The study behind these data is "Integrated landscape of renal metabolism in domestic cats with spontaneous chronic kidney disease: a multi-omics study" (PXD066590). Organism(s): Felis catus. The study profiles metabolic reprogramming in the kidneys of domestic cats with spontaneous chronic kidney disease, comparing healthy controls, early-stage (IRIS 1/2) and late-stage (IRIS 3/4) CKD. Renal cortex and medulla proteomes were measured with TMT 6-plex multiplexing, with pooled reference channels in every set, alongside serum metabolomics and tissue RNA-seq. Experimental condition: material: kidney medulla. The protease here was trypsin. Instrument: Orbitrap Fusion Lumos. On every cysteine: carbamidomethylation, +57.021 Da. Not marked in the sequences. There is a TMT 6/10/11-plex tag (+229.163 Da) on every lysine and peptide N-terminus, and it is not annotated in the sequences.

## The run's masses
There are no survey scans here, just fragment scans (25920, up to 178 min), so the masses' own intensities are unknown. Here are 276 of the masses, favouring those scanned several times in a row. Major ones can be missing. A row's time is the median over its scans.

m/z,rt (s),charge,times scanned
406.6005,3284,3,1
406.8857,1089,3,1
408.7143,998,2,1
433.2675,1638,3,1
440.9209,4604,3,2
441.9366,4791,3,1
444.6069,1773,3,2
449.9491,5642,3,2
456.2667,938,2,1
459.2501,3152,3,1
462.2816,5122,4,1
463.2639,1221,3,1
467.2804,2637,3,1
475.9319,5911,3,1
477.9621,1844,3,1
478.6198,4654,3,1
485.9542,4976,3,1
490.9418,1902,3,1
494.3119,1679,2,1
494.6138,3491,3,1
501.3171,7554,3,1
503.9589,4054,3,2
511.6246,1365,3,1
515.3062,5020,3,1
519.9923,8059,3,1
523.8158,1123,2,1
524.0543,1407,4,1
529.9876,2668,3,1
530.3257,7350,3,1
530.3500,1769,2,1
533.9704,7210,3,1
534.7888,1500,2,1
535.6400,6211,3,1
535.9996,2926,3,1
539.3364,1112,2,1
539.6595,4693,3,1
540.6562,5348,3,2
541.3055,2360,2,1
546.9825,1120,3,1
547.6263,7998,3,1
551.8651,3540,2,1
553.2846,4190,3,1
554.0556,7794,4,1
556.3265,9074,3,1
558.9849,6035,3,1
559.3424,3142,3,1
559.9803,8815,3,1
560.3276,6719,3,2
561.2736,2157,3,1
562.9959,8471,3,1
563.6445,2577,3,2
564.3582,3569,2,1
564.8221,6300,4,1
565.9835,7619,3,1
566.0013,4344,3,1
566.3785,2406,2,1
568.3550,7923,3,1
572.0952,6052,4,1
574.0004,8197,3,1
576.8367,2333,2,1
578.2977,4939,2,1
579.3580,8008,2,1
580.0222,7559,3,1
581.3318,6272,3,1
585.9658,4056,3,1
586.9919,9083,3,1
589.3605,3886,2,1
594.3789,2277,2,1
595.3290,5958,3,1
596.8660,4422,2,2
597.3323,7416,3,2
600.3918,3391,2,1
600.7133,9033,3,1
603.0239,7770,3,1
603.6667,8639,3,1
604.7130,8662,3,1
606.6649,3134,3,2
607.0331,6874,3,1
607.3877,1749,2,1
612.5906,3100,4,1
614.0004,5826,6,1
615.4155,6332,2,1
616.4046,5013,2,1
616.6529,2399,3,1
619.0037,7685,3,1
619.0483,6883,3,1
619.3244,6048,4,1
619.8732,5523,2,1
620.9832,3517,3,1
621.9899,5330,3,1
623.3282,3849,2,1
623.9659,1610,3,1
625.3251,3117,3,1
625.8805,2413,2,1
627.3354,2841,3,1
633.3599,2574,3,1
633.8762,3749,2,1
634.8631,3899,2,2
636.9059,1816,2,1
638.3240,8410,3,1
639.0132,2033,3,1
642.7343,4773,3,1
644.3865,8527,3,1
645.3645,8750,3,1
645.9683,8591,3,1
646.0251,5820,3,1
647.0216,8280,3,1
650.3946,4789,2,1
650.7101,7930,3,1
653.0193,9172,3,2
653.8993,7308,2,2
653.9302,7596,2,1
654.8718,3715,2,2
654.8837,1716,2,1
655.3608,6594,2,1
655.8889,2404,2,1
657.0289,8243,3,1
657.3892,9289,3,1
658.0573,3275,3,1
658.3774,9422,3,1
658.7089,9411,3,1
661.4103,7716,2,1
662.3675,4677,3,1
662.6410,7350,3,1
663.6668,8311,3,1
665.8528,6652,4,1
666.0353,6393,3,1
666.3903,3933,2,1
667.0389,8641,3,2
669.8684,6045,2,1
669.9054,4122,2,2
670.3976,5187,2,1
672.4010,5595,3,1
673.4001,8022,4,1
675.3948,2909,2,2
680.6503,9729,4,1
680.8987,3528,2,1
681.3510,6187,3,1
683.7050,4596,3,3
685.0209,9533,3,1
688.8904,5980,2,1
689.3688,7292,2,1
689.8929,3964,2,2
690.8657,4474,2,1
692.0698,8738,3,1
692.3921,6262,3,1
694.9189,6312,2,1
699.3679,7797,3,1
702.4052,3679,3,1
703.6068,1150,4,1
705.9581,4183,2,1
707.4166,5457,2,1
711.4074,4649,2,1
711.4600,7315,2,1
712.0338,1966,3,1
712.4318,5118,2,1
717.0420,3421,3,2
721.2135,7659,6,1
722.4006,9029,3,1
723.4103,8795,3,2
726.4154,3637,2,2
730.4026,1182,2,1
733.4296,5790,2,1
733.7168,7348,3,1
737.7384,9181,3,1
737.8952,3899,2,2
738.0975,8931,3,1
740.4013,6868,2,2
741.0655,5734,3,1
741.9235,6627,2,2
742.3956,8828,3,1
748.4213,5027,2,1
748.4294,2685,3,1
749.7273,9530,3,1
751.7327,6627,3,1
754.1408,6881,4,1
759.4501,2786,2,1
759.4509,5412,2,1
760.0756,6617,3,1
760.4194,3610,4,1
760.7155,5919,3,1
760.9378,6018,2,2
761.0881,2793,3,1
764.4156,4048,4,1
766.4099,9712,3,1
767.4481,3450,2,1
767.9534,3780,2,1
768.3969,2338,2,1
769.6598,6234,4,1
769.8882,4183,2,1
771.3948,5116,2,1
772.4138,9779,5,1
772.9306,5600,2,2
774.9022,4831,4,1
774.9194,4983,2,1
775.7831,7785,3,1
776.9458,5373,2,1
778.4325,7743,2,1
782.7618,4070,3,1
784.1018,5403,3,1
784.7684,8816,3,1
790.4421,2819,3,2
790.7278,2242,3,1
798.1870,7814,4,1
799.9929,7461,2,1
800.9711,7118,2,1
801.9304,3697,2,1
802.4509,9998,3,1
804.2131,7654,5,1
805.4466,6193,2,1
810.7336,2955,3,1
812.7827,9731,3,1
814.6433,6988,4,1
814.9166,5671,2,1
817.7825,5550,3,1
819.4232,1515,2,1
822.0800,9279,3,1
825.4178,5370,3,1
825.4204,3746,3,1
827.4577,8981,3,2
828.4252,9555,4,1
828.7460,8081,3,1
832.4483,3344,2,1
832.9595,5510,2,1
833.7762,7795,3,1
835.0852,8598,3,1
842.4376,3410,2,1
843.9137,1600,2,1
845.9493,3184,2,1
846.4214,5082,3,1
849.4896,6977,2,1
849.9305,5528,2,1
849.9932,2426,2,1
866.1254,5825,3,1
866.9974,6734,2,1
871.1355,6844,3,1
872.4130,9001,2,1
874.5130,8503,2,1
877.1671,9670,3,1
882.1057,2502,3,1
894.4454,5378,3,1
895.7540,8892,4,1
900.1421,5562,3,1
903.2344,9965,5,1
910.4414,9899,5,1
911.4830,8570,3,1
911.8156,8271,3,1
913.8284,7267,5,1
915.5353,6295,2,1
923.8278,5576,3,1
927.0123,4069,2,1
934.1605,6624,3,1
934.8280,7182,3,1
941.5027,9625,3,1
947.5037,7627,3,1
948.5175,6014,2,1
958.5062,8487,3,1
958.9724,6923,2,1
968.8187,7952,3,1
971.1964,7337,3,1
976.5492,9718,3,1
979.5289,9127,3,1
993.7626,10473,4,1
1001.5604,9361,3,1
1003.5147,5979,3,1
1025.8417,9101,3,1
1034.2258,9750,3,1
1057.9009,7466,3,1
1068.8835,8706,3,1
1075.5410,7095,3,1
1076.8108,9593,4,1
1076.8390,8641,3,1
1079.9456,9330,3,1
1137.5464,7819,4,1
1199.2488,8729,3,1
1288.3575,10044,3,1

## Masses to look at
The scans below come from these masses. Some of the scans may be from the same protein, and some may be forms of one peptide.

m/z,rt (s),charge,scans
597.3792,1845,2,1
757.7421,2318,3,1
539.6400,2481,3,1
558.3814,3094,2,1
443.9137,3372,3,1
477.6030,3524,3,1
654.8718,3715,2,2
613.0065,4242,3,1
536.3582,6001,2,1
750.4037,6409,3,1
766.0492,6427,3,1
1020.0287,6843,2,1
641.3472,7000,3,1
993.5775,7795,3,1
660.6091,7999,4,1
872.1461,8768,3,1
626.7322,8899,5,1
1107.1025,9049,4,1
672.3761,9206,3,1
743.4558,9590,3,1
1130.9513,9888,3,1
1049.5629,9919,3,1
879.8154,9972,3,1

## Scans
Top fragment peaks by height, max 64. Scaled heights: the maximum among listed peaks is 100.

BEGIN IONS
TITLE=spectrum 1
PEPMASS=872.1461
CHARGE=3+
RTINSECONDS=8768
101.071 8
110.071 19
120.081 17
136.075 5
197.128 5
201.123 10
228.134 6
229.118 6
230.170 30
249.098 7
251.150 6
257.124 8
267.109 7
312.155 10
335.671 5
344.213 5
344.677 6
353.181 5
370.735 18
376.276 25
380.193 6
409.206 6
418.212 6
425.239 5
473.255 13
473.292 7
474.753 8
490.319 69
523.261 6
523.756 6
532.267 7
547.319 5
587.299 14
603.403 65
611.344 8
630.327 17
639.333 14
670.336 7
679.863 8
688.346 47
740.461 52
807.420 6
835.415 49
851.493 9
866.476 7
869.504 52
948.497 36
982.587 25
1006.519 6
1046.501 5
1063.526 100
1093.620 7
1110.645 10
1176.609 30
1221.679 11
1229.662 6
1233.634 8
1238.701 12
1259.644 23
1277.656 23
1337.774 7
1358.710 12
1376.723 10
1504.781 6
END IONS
Putative peptide: NENTFLDLTVQQIEHLNK
P(correct): 0.99
Not ruled out: none
Source protein: UTP--glucose-1-phosphate uridylyltransferase (UGP2, A0ABI7VS35)
Annotated peaks: 101.071 imm(Q), 110.071 imm(H), 120.081 imm(F), 201.123 internal TV, 228.134 internal VQ, 229.118 internal LD, 230.170 cleaved tag, 249.098 internal EH-H2O, 251.150 internal HL, 257.124 internal QQ, 267.109 internal EH, 344.213 b1, 370.735 y4^2+, 376.276 y1, 380.193 internal IEH, 473.255 b2, 473.292 y2-NH3, 490.319 y2, 547.319 y7-NH3^2+, 587.299 b3, 603.403 y3, 611.344 y8-NH3^2+, 670.336 b4-H2O, 688.346 b4, 740.461 y4, 807.420 a5, 835.415 b5, 851.493 y5-H2O, 866.476 p-NH3^3+, 869.504 y5, 948.497 b6, 982.587 y6, 1006.519 b15^2+, 1046.501 b7-NH3, 1063.526 b7, 1093.620 y7-NH3, 1110.645 y7, 1176.609 b8, 1221.679 y8-NH3, 1238.701 y8, 1259.644 b9-H2O, 1277.656 b9, 1337.774 y9, 1358.710 b10-H2O, 1376.723 b10, 1504.781 b11

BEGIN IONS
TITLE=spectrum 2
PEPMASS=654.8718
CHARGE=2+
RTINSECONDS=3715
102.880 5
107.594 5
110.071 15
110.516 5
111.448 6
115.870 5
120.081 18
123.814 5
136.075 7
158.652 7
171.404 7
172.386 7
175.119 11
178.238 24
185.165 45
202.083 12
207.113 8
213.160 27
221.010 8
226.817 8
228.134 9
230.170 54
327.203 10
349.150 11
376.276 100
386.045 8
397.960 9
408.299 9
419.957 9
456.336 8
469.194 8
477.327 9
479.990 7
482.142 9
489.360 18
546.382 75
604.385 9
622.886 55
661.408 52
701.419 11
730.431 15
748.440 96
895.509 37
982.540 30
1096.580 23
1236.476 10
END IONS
Putative peptide: no peptide assigned

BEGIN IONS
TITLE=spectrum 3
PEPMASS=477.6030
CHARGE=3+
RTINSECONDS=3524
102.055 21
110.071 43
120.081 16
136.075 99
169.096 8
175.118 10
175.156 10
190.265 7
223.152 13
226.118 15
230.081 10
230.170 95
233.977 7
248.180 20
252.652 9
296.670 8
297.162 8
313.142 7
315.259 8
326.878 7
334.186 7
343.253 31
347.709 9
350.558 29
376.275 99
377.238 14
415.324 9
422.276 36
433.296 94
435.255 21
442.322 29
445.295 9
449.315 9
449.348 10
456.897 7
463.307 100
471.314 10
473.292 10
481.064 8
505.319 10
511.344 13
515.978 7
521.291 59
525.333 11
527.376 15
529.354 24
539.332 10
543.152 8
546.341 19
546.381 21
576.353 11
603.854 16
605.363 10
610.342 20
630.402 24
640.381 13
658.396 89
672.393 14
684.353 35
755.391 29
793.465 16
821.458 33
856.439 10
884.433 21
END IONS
Putative peptide: LVSEYM(+15.99)SK
P(correct): 0.99
Not ruled out: none
Source protein: S-(hydroxymethyl)glutathione dehydrogenase (ADH5, A0ABI7ZZ88)
Annotated peaks: 102.055 imm(E), 136.075 imm(Y), 223.152 y2-H2O^2+, 230.170 cleaved tag, 296.670 y3-H2O^2+, 297.162 y3-NH3^2+, 315.259 a1, 343.253 b1, 376.275 y1, 442.322 b2, 445.295 y2-H2O, 463.307 y2, 511.344 b3-H2O, 529.354 b3, 546.341 y3-CH4SO, 610.342 y3, 630.402 a4, 640.381 b4-H2O, 658.396 b4, 755.391 y4-H2O, 793.465 a5, 821.458 b5, 884.433 y5-H2O

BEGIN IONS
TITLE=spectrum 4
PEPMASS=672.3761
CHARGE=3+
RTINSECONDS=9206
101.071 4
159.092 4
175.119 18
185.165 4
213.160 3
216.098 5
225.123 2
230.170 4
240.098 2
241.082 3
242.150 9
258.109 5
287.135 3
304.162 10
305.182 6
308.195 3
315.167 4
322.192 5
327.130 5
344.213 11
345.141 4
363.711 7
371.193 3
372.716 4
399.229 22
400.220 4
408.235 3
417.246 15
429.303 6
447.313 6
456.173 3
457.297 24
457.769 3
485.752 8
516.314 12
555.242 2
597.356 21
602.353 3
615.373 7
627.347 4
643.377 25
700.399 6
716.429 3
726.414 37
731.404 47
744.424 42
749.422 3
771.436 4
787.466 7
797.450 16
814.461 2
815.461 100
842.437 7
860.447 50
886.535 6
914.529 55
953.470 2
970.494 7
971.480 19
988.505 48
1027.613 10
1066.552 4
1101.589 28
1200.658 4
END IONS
Putative peptide: NLWTAVLQESQVLER
P(correct): 0.99
Not ruled out: none
Source protein: Acyl-coenzyme A oxidase (ACOX3, A0ABI7Z2U2)
Annotated peaks: 101.071 imm(Q), 159.092 imm(W), 175.119 y1, 185.165 internal VL-CO, 213.160 internal VL, 216.098 internal SQ, 230.170 cleaved tag, 240.098 internal QE-H2O, 242.150 internal LQ, 258.109 internal QE, 287.135 y2-NH3, 304.162 y2, 315.167 internal SQV, 327.130 internal QES-H2O, 344.213 b1, 345.141 internal QES, 371.193 internal LQE, 400.220 y3-NH3, 417.246 y3, 429.303 a2, 457.297 b2, 485.752 y8-H2O^2+, 516.314 y4, 627.347 y5-NH3, 643.377 b3, 716.429 a4, 726.414 b4-H2O, 731.404 y6, 744.424 b4, 787.466 a5, 797.450 b5-H2O, 815.461 b5, 842.437 y7-H2O, 860.447 y7, 886.535 a6, 914.529 b6, 970.494 y8-H2O, 971.480 y8-NH3, 988.505 y8, 1027.613 b7, 1101.589 y9, 1200.658 y10

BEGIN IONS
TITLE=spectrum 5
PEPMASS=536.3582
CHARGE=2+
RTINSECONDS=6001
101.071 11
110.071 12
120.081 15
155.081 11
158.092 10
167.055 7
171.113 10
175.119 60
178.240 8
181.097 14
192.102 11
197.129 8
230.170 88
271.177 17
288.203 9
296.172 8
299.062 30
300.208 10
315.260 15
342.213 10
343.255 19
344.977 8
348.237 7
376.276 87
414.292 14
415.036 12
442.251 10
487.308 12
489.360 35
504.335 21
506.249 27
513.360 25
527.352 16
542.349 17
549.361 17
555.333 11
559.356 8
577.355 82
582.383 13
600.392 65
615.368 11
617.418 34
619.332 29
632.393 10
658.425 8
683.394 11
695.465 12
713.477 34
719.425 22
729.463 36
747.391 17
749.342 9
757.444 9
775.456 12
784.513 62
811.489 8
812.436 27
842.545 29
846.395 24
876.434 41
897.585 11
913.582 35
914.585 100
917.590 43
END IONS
Putative peptide: LAVSIALR
P(correct): 0.99
Not ruled out: none
Source protein: Acyl-coenzyme A oxidase (ACOX3, A0ABI7Z2U2)
Annotated peaks: 158.092 y1-NH3, 175.119 y1, 230.170 cleaved tag, 271.177 y2-NH3, 288.203 y2, 315.260 a1, 342.213 y3-NH3, 343.255 b1, 414.292 b2, 513.360 b3, 527.352 p-H2O^2+, 559.356 y5, 582.383 b4-H2O, 600.392 b4, 658.425 y6, 695.465 b5-H2O, 713.477 b5, 729.463 y7, 784.513 b6

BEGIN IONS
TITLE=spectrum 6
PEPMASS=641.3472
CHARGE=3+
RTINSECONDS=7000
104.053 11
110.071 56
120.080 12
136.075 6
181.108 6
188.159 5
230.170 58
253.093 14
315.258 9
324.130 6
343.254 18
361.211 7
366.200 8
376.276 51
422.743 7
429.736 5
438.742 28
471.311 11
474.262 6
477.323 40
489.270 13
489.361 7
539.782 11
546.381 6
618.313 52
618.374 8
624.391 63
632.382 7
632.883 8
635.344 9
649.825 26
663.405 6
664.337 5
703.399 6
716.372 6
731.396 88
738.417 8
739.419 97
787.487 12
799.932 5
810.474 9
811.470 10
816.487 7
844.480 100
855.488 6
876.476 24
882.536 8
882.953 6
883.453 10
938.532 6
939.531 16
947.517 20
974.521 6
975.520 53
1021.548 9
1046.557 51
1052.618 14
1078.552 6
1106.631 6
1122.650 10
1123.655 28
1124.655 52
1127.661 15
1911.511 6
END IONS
Putative peptide: MQELLMAHDFTK
P(correct): 0.99
Not ruled out: none
Source protein: EH domain containing 2 (EHD2, A0ABI8ACV1)
Annotated peaks: 104.053 imm(M), 110.071 imm(H), 120.080 imm(F), 230.170 cleaved tag, 253.093 internal HD, 324.130 internal AHD, 361.211 b1, 376.276 y1, 429.736 y5-H2O^2+, 438.742 y5^2+, 474.262 y6^2+, 477.323 y2, 489.270 b2, 539.782 y7^2+, 618.313 b3, 624.391 y3, 635.344 p-H2O^3+, 649.825 b9^2+, 703.399 a4, 731.396 b4, 739.419 y4, 816.487 a5, 844.480 b5, 876.476 y5, 947.517 y6, 975.520 b6, 1046.557 b7, 1078.552 y7

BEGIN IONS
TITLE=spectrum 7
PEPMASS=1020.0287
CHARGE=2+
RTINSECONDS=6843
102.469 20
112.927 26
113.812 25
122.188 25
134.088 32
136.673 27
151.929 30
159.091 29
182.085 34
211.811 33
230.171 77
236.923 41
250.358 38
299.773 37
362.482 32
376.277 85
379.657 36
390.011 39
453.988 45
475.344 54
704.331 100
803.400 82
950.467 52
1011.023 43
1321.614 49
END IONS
Putative peptide: SEEEVFAWNNEVK
P(correct): 0.99
Not ruled out: none
Source protein: aldehyde dehydrogenase (NAD(+)) (ALDH7A1, A0ABI7ZXA3)
Annotated peaks: 159.091 imm(W), 230.171 cleaved tag, 376.277 y1, 475.344 y2, 704.331 b4, 803.400 b5, 950.467 b6, 1011.023 p-H2O^2+, 1321.614 b9

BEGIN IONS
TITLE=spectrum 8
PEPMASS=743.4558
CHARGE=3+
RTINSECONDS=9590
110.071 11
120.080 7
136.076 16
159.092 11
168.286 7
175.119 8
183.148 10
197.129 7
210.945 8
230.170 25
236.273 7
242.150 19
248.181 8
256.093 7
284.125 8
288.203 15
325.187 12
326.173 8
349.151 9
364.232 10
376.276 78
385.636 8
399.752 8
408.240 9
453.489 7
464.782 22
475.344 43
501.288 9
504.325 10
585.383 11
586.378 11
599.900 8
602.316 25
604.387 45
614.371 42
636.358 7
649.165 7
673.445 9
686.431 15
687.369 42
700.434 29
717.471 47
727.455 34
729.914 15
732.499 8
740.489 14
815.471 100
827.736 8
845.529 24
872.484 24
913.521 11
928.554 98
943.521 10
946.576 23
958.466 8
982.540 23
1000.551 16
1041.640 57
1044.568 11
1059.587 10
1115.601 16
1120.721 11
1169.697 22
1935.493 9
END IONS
Putative peptide: LIETELLQLTQLEVK
P(correct): 0.99
Not ruled out: none
Source protein: Leucine rich repeat and sterile alpha motif containing 1 (LRSAM1, A0ABI7ZMV7)
Annotated peaks: 230.170 cleaved tag, 242.150 internal LQ, 376.276 y1, 464.782 y6-H2O^2+, 475.344 y2, 585.383 b3, 586.378 y3-H2O, 604.387 y3, 686.431 b4, 717.471 y4, 815.471 b5, 845.529 y5, 928.554 b6, 946.576 y6, 1041.640 b7, 1169.697 b8

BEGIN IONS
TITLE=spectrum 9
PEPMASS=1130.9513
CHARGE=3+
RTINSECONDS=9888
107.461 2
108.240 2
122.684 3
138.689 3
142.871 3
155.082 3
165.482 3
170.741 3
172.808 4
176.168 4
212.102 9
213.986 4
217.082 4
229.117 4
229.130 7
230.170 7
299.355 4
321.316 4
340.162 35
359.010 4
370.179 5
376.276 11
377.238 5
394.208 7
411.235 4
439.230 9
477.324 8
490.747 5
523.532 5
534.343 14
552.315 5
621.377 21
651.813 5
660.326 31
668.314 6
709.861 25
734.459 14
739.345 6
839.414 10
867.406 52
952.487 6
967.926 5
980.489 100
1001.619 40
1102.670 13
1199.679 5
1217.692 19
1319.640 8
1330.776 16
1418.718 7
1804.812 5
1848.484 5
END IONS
Putative peptide: FMCAQLPNQVLESISIIDTPGILSGTK
P(correct): 0.99
Not ruled out: none
Source protein: EH domain containing 2 (EHD2, A0ABI8ACV1)
Annotated peaks: 155.082 internal PG, 212.102 internal PN, 217.082 internal ES, 229.117 internal ID, 230.170 cleaved tag, 340.162 internal PNQ, 376.276 y1, 377.238 b1, 439.230 internal PNQV, 477.324 y2, 534.343 y3, 552.315 internal PNQVL, 621.377 y4, 668.314 b3, 734.459 y5, 739.345 b4, 839.414 a5, 867.406 b5, 980.489 b6, 1001.619 y8, 1102.670 y9, 1199.679 y10-H2O, 1217.692 y10, 1319.640 b9, 1330.776 y11, 1418.718 b10

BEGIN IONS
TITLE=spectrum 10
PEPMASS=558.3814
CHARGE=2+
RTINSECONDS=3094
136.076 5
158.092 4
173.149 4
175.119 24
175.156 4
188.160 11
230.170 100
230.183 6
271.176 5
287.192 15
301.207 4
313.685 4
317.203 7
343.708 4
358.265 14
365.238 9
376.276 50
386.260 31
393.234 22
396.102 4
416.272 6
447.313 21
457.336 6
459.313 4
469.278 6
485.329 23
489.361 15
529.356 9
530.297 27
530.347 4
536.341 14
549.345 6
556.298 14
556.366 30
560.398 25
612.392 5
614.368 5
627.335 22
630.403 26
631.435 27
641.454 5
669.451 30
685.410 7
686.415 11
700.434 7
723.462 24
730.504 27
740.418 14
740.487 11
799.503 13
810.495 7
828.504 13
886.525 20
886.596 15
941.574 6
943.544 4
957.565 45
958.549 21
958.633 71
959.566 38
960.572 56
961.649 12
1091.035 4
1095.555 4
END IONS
Putative peptide: GVVALAK
P(correct): 0.85
Not ruled out: none
Source protein: NADP-dependent oxidoreductase domain-containing protein (AKR1C3, A0ABI7XTY8)
Annotated peaks: 230.170 cleaved tag, 287.192 b1, 358.265 a2, 376.276 y1, 386.260 b2, 447.313 y2, 457.336 a3, 485.329 b3, 556.366 b4, 560.398 y3, 631.435 y4, 641.454 a5, 669.451 b5, 730.504 y5, 740.487 b6

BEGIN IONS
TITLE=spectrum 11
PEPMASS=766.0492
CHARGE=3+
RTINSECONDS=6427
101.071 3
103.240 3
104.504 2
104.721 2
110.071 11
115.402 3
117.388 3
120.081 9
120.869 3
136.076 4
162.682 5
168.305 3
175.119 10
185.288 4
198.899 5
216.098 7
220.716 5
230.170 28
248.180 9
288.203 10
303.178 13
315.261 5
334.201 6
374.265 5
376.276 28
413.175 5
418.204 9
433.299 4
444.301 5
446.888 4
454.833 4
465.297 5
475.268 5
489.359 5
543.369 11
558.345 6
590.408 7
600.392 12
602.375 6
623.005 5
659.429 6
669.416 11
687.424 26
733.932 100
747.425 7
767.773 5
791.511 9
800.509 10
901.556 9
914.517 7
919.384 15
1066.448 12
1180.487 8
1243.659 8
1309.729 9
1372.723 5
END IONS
Putative peptide: TIVGSITNTNFGFCHDAGR
P(correct): 0.99
Not ruled out: none
Source protein: Colipase (YPEL2, A0ABI8A3J2)
Annotated peaks: 110.071 imm(H), 120.081 imm(F), 175.119 y1, 230.170 cleaved tag, 303.178 y3, 418.204 y4, 444.301 b2, 543.369 b3, 600.392 b4, 659.429 a5, 669.416 b5-H2O, 687.424 b5, 800.509 b6, 901.556 b7, 919.384 y8, 1066.448 y9, 1180.487 y10

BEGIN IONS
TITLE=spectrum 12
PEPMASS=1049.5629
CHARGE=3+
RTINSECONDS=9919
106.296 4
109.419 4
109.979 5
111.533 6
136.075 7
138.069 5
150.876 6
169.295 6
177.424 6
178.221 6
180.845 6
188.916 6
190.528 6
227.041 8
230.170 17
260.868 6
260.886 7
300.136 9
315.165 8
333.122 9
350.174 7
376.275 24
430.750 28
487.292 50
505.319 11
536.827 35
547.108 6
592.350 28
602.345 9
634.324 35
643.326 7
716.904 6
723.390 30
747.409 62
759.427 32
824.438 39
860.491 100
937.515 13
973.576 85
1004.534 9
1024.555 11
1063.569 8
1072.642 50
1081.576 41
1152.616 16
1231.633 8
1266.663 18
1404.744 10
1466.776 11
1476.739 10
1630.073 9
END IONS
Putative peptide: TTSDLLLVMSNLYSLNAGSLTMSEK
P(correct): 0.99
Not ruled out: none
Source protein: UTP--glucose-1-phosphate uridylyltransferase (UGP2, A0ABI7VS35)
Annotated peaks: 136.075 imm(Y), 230.170 cleaved tag, 315.165 internal SNL, 333.122 internal MSN, 376.275 y1, 505.319 y2, 592.350 y3, 634.324 b4, 723.390 y4, 747.409 b5, 824.438 y5, 860.491 b6, 937.515 y6, 973.576 b7, 1024.555 y7, 1063.569 y8-H2O, 1072.642 b8, 1081.576 y8, 1152.616 y9, 1266.663 y10, 1466.776 y12

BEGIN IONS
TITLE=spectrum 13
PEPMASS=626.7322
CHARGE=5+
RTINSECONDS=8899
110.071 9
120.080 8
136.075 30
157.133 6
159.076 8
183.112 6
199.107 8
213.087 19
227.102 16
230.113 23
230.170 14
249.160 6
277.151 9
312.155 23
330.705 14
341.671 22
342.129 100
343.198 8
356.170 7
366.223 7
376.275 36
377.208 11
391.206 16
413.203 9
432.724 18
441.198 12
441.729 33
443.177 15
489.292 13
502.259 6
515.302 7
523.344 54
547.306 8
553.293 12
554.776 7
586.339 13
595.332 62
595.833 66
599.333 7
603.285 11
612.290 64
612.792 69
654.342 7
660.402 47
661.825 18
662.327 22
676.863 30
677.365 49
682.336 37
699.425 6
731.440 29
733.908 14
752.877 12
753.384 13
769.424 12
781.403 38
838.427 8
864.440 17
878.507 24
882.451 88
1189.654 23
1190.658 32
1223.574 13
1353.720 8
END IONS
Putative peptide: HGEEVTPEDVLSAAIYPDVFAHFK
P(correct): 0.99
Not ruled out: none
Source protein: pyruvate carboxylase (PC, A0ABI8ASF2)
Annotated peaks: 110.071 imm(H), 120.080 imm(F), 136.075 imm(Y), 159.076 internal SA, 199.107 internal TP, 213.087 internal PD, 227.102 internal PE, 230.113 internal SAA, 230.170 cleaved tag, 277.151 b3^2+, 312.155 internal PDV, 330.705 y3^2+, 341.671 b4^2+, 342.129 internal PED, 343.198 internal LSAA, 356.170 internal FAH, 366.223 y4^2+, 376.275 y1, 391.206 b5^2+, 432.724 b6-H2O^2+, 441.198 internal PEDV, 441.729 b6^2+, 443.177 internal TPED, 489.292 y6^2+, 523.344 y2, 553.293 b3, 554.776 b8^2+, 595.332 y8^2+, 595.833 y8^2+ isotope, 603.285 b9-H2O^2+, 612.290 b9^2+, 612.792 b9^2+ isotope, 654.342 a4, 660.402 y3, 661.825 b10^2+, 662.327 b10^2+ isotope, 676.863 y9^2+, 677.365 y9^2+ isotope, 682.336 b4, 731.440 y4, 752.877 b12-H2O^2+, 753.384 b12-H2O^2+ isotope, 781.403 b5, 864.440 b6-H2O, 878.507 y5, 882.451 b6, 1189.654 y8, 1190.658 y8 isotope, 1223.574 b9

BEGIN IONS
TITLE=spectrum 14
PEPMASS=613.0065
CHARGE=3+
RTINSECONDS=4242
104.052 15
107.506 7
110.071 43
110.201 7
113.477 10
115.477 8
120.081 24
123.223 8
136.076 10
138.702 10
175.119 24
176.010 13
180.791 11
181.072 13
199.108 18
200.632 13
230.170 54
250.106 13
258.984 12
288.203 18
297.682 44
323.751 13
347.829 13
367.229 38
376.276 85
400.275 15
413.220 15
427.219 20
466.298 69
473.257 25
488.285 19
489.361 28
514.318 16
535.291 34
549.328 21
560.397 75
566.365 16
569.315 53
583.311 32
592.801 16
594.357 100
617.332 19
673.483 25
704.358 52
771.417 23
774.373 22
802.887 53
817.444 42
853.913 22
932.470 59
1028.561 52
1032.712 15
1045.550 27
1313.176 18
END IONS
Putative peptide: HVQPTLDLSEAELR
P(correct): 0.99
Not ruled out: none
Source protein: Laminin G domain-containing protein (CSPG4, A0ABI7YH04)
Annotated peaks: 110.071 imm(H), 175.119 y1, 230.170 cleaved tag, 288.203 y2, 297.682 b3^2+, 367.229 b1, 427.219 internal PTLD, 466.298 b2, 488.285 y4, 566.365 a3, 594.357 b3, 617.332 y5, 704.358 y6, 817.444 y7, 932.470 y8, 1045.550 y9

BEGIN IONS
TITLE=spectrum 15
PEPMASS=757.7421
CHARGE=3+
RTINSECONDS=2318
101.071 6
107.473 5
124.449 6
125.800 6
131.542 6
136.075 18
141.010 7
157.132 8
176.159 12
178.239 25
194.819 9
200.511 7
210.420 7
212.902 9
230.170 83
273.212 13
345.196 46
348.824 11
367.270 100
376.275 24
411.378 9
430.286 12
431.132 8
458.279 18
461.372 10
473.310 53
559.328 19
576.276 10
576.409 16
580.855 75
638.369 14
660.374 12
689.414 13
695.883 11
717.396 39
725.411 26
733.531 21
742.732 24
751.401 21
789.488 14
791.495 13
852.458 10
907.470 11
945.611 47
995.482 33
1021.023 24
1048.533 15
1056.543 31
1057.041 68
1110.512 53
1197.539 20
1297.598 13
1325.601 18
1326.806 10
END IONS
Putative peptide: no confident match

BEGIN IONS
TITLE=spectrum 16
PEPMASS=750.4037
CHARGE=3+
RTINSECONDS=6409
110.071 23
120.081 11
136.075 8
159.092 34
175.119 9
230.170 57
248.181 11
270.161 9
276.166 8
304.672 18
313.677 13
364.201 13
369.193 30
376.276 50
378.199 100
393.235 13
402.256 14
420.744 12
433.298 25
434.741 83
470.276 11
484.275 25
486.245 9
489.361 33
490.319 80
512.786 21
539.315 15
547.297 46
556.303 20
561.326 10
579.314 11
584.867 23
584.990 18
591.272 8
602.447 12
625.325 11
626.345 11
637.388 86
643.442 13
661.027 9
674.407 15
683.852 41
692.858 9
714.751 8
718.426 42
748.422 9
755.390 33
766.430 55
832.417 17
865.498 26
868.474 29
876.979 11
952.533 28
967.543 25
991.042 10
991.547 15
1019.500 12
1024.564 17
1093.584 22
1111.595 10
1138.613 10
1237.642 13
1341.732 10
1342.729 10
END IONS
Putative peptide: TAHSELVGSWSVEFGGK
P(correct): 0.99
Not ruled out: none
Source protein: NIPSNAP domain-containing protein (NIPSNAP3B, A0ABI7WQD2)
Annotated peaks: 110.071 imm(H), 120.081 imm(F), 159.092 imm(W), 230.170 cleaved tag, 270.161 b3^2+, 304.672 b4-H2O^2+, 313.677 b4^2+, 369.193 b5-H2O^2+, 376.276 y1, 378.199 b5^2+, 402.256 b2, 433.298 y2, 434.741 b6^2+, 484.275 b7^2+, 490.319 y3, 512.786 b8^2+, 539.315 b3, 547.297 b9-H2O^2+, 556.303 b9^2+, 626.345 b4, 637.388 y4, 683.852 b11-H2O^2+, 692.858 b11^2+, 748.422 y5-H2O, 755.390 b5, 766.430 y5, 865.498 y6, 868.474 b6, 952.533 y7, 967.543 b7, 1024.564 b8, 1093.584 b9-H2O, 1111.595 b9, 1138.613 y8
Probably co-isolated: YPALHKPENQDIDWGALEGETR (4+, m/z 750.14): 175.119 y1, 276.166 y2, 561.326 b3, 591.272 y5, 674.407 b4, 832.417 y8

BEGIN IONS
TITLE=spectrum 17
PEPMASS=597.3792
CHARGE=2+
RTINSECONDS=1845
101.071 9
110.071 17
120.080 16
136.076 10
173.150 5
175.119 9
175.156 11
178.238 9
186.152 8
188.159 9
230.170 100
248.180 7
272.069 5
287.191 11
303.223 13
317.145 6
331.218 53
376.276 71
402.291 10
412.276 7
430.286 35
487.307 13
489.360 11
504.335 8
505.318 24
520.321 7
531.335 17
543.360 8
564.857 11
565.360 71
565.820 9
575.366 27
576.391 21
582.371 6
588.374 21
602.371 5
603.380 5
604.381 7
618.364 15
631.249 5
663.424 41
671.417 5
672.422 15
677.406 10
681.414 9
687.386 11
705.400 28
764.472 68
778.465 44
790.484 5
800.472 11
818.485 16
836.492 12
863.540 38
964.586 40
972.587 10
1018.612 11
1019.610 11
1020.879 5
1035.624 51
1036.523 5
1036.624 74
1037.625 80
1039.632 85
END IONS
Putative peptide: TVTSSLK
P(correct): 0.99
Not ruled out: none
Source protein: EH domain containing 2 (EHD2, A0ABI8ACV1)
Annotated peaks: 230.170 cleaved tag, 303.223 a1, 331.218 b1, 376.276 y1, 402.291 a2, 412.276 b2-H2O, 430.286 b2, 489.360 y2, 531.335 b3, 576.391 y3, 588.374 p-H2O^2+, 618.364 b4, 663.424 y4, 677.406 a5, 687.386 b5-H2O, 705.400 b5, 764.472 y5, 790.484 a6, 800.472 b6-H2O, 818.485 b6, 863.540 y6

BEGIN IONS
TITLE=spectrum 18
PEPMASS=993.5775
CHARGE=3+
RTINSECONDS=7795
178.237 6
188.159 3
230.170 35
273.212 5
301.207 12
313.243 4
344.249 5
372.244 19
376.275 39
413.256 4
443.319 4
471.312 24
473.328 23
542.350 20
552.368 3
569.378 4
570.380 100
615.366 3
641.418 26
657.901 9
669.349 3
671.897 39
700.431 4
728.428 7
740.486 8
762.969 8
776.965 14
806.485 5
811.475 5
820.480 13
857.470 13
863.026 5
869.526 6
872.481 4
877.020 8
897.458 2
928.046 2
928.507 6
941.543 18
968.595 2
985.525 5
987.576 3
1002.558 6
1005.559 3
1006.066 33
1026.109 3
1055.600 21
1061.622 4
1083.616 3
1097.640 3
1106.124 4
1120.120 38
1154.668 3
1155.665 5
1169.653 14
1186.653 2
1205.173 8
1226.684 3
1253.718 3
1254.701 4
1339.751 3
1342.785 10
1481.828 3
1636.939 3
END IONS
Putative peptide: AAVAWEAGKPLSIEEVEVAPPK
P(correct): 0.99
Not ruled out: none
Source protein: S-(hydroxymethyl)glutathione dehydrogenase (ADH5, A0ABI7ZZ88)
Annotated peaks: 230.170 cleaved tag, 273.212 a1, 301.207 b1, 344.249 a2, 372.244 b2, 376.275 y1, 443.319 a3, 471.312 b3, 473.328 y2, 542.350 b4, 552.368 y3-H2O, 570.380 y3, 615.366 internal EAGK, 641.418 y4, 669.349 internal PLSIEE, 671.897 b9^2+, 700.431 a5, 728.428 b5, 740.486 y5, 776.965 b11^2+, 811.475 b12-H2O^2+, 820.480 b12^2+, 857.470 b6, 869.526 y6, 877.020 b13^2+, 928.507 b7, 941.543 b14^2+, 968.595 y7, 985.525 b8, 987.576 p-H2O^3+, 1006.066 b15^2+, 1026.109 y15^2+, 1055.600 b16^2+, 1061.622 y16^2+, 1097.640 y8, 1120.120 b17^2+, 1169.653 b18^2+, 1205.173 b19^2+, 1226.684 y9, 1254.701 y19^2+, 1342.785 b9, 1636.939 y13

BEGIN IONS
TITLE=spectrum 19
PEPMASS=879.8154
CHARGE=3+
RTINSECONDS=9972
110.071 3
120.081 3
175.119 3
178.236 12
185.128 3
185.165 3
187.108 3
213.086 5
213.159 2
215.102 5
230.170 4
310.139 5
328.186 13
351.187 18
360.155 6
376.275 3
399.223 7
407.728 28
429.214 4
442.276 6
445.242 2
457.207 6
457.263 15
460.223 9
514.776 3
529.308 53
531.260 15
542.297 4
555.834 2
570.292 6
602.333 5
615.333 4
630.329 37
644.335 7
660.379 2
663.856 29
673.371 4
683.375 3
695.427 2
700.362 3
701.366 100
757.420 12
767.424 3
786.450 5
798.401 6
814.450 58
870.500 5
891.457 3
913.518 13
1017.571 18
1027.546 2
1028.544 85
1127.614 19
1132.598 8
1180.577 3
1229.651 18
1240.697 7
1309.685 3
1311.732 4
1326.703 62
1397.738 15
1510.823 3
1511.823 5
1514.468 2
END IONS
Putative peptide: DDAVALVDVIAPPDFILDSPIGR
P(correct): 0.99
Not ruled out: none
Source protein: Acyl-coenzyme A oxidase (ACOX3, A0ABI7Z2U2)
Annotated peaks: 120.081 imm(F), 175.119 y1, 185.128 internal AL, 185.165 internal LV-CO, 187.108 internal VD-CO, 213.086 internal PD, 213.159 internal LV, 215.102 internal VD, 230.170 cleaved tag, 310.139 internal PPD, 328.186 internal LVD, 360.155 internal PDF, 399.223 internal ALVD, 442.276 y4, 457.207 internal PPDF, 460.223 b2, 529.308 y5, 531.260 b3, 570.292 internal PPDFI, 602.333 a4, 615.333 y11^2+, 630.329 b4, 644.335 y6, 663.856 y12^2+, 673.371 a5, 683.375 internal PPDFIL, 701.366 b5, 757.420 y7, 786.450 a6, 814.450 b6, 870.500 y8, 913.518 b7, 1017.571 y9, 1028.544 b8, 1127.614 b9, 1132.598 y10, 1229.651 y11, 1240.697 b10, 1309.685 y12-NH3, 1311.732 b11, 1326.703 y12, 1397.738 y13, 1510.823 y14, 1511.823 y14 isotope

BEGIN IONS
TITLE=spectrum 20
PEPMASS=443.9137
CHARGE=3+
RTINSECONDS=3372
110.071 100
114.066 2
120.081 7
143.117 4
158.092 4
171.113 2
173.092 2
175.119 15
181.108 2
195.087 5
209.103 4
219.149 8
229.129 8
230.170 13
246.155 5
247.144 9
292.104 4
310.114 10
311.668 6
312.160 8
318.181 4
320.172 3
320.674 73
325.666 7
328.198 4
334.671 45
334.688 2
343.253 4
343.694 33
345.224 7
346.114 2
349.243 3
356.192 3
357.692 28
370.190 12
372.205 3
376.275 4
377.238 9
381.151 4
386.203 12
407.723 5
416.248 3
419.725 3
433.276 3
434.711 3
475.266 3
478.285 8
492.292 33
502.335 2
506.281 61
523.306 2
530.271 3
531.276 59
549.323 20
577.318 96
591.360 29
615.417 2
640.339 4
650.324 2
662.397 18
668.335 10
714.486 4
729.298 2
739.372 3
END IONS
Putative peptide: WDHAVFVAR
P(correct): 0.99
Not ruled out: none
Source protein: Aspartate dehydrogenase domain-containing protein (A0ABI8AKY7)
Annotated peaks: 110.071 imm(H), 120.081 imm(F), 143.117 internal AV-CO, 158.092 y1-NH3, 171.113 internal AV, 175.119 y1, 181.108 internal HA-CO, 209.103 internal HA, 219.149 internal VF-CO, 229.129 y2-NH3, 230.170 cleaved tag, 246.155 y2, 247.144 internal VF, 318.181 internal AVF, 325.666 b3-H2O^2+, 328.198 y3-NH3, 334.671 b3^2+, 345.224 y3, 370.190 b4^2+, 416.248 b1, 419.725 b5^2+, 475.266 y4-NH3, 492.292 y4, 531.276 b2, 591.360 y5, 640.339 a3, 650.324 b3-H2O, 662.397 y6, 668.335 b3, 739.372 b4

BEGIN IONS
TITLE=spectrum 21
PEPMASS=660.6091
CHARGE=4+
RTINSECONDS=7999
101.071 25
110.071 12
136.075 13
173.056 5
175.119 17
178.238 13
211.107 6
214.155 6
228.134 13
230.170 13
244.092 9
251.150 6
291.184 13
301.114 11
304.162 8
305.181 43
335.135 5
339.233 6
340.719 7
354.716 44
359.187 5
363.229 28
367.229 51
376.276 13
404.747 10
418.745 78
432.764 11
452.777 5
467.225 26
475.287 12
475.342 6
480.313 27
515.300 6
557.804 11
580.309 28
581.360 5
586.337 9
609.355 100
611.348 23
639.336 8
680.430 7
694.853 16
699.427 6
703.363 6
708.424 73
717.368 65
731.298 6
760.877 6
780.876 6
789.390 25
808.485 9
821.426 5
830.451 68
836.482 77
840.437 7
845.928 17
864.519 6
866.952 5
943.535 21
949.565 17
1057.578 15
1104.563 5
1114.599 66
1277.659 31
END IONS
Putative peptide: HIEVQILGDQYGNILHLYER
P(correct): 0.99
Not ruled out: none
Source protein: pyruvate carboxylase (PC, A0ABI8ASF2)
Annotated peaks: 101.071 imm(Q), 110.071 imm(H), 136.075 imm(Y), 173.056 internal GD, 175.119 y1, 228.134 internal VQ, 230.170 cleaved tag, 244.092 internal DQ, 251.150 internal LH, 301.114 internal GDQ, 304.162 y2, 305.181 b3^2+, 335.135 internal YGN, 339.233 a1, 354.716 b4^2+, 359.187 y5^2+, 367.229 b1, 418.745 b5^2+, 467.225 y3, 475.287 b6^2+, 480.313 b2, 557.804 y9^2+, 580.309 y4, 581.360 a3, 609.355 b3, 639.336 y10^2+, 680.430 a4, 694.853 y11-NH3^2+, 703.363 y11^2+, 708.424 b4, 717.368 y5, 760.877 y12^2+, 780.876 y13-NH3^2+, 789.390 y13^2+, 808.485 a5, 830.451 y6, 836.482 b5, 840.437 b13-NH3^2+, 845.928 y14^2+, 943.535 y7, 949.565 b6, 1057.578 y8, 1114.599 y9, 1277.659 y10

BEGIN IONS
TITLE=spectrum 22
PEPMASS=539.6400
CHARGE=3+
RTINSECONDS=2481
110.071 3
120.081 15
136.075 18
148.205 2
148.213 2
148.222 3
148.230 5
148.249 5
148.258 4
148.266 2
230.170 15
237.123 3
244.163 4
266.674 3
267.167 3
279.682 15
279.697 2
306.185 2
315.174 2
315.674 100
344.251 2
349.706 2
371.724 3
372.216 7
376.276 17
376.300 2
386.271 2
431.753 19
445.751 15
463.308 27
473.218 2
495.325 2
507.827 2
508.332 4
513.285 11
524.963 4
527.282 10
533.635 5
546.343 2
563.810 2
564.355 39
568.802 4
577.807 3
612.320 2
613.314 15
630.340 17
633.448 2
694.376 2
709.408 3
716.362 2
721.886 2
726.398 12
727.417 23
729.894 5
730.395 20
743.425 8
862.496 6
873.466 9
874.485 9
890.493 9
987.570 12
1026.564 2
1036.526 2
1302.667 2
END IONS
Putative peptide: REDIFYTSK
P(correct): 0.99
Not ruled out: none
Source protein: NADP-dependent oxidoreductase domain-containing protein (AKR1C3, A0ABI7XTY8)
Annotated peaks: 120.081 imm(F), 136.075 imm(Y), 230.170 cleaved tag, 315.674 b3^2+, 372.216 b4^2+, 376.276 y1, 386.271 b1, 445.751 b5^2+, 463.308 y2, 527.282 b6^2+, 533.635 p-H2O^3+, 546.343 y3-H2O, 564.355 y3, 568.802 b7-H2O^2+, 577.807 b7^2+, 613.314 b3-NH3, 630.340 b3, 709.408 y4-H2O, 726.398 b4-NH3, 727.417 y4, 743.425 b4, 862.496 a5, 873.466 b5-NH3, 874.485 y5, 890.493 b5, 987.570 y6, 1036.526 b6-NH3

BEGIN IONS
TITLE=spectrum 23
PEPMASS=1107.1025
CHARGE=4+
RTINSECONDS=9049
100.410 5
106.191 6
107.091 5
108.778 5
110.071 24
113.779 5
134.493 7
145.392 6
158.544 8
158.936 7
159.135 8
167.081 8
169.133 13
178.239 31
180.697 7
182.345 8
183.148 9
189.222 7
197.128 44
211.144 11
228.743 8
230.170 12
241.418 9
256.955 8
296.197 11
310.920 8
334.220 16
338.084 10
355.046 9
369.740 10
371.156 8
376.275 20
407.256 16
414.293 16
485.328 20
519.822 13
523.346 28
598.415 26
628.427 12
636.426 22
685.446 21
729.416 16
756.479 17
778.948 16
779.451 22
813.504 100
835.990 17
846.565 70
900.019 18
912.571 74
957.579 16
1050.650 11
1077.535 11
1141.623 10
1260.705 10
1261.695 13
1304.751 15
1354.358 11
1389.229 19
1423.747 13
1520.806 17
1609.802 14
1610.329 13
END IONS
Putative peptide: AIAISAGVPVVPGTDAPITSLHEAHEFSNTYGFPIIFK
P(correct): 0.90
Not ruled out: none
Source protein: pyruvate carboxylase (PC, A0ABI8ASF2)
Annotated peaks: 110.071 imm(H), 169.133 internal VP-CO, 183.148 internal PI-CO, 197.128 internal VP, 211.144 internal PI, 230.170 cleaved tag, 296.197 internal VPV, 371.156 internal PGTD, 376.275 y1, 414.293 b2, 485.328 b3, 523.346 y2, 598.415 b4, 636.426 y3, 685.446 b5, 756.479 b6, 813.504 b7, 846.565 y5, 912.571 b8, 1050.650 y7, 1389.229 y22^2+, 1609.802 y27^2+

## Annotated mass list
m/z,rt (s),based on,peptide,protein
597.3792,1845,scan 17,TVTSSLK,EHD2
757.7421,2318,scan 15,unknown,-
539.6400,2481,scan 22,REDIFYTSK,AKR1C3
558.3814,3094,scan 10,GVVALAK,AKR1C3
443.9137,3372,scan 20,WDHAVFVAR,Aspartate dehydrogenase domain-containing protein (A0ABI8AKY7)
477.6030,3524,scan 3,LVSEYM(+15.99)SK,ADH5
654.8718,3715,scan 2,unknown,-
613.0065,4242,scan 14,HVQPTLDLSEAELR,CSPG4
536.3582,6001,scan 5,LAVSIALR,ACOX3
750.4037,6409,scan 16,TAHSELVGSWSVEFGGK,NIPSNAP3B
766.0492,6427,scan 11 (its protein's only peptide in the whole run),TIVGSITNTNFGFCHDAGR,YPEL2 (rests on one peptide)
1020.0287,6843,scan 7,SEEEVFAWNNEVK,ALDH7A1
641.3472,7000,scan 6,MQELLMAHDFTK,EHD2
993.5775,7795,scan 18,AAVAWEAGKPLSIEEVEVAPPK,ADH5
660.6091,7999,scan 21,HIEVQILGDQYGNILHLYER,pyruvate carboxylase (A0ABI8ASF2)
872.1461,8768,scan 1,NENTFLDLTVQQIEHLNK,UGP2
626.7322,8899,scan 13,HGEEVTPEDVLSAAIYPDVFAHFK,pyruvate carboxylase (A0ABI8ASF2)
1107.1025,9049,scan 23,AIAISAGVPVVPGTDAPITSLHEAHEFSNTYGFPIIFK,pyruvate carboxylase (A0ABI8ASF2)
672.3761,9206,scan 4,NLWTAVLQESQVLER,ACOX3
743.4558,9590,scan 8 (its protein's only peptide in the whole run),LIETELLQLTQLEVK,LRSAM1 (rests on one peptide)
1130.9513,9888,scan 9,FMCAQLPNQVLESISIIDTPGILSGTK,EHD2
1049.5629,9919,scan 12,TTSDLLLVMSNLYSLNAGSLTMSEK,UGP2
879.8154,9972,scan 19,DDAVALVDVIAPPDFILDSPIGR,ACOX3

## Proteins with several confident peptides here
- Scans 1 and 12: 2 peptides of UTP--glucose-1-phosphate uridylyltransferase (UGP2, A0ABI7VS35). These scans cover residues 134-151 and 397-421 of its 508 residues.
- Scans 3 and 18: 2 peptides of S-(hydroxymethyl)glutathione dehydrogenase (ADH5, A0ABI7ZZ88). These scans cover residues 10-31 and 331-338 of its 374 residues.
- Scans 4, 5 and 19: 3 peptides of Acyl-coenzyme A oxidase (ACOX3, A0ABI7Z2U2). These scans cover residues 321-328, 635-657 and 665-679 of its 700 residues.
- Scans 6, 9 and 17: 3 peptides of EH domain containing 2 (EHD2, A0ABI8ACV1). These scans cover residues 20-26, 136-162 and 359-370 of its 543 residues.
- Scans 10 and 22: 2 peptides of NADP-dependent oxidoreductase domain-containing protein (AKR1C3, A0ABI7XTY8). These scans cover residues 183-191 and 371-377 of its 430 residues.
- Scans 13, 21 and 23: 3 peptides of pyruvate carboxylase (PC, A0ABI8ASF2). These scans cover residues 222-259, 309-328 and 1063-1086 of its 1243 residues.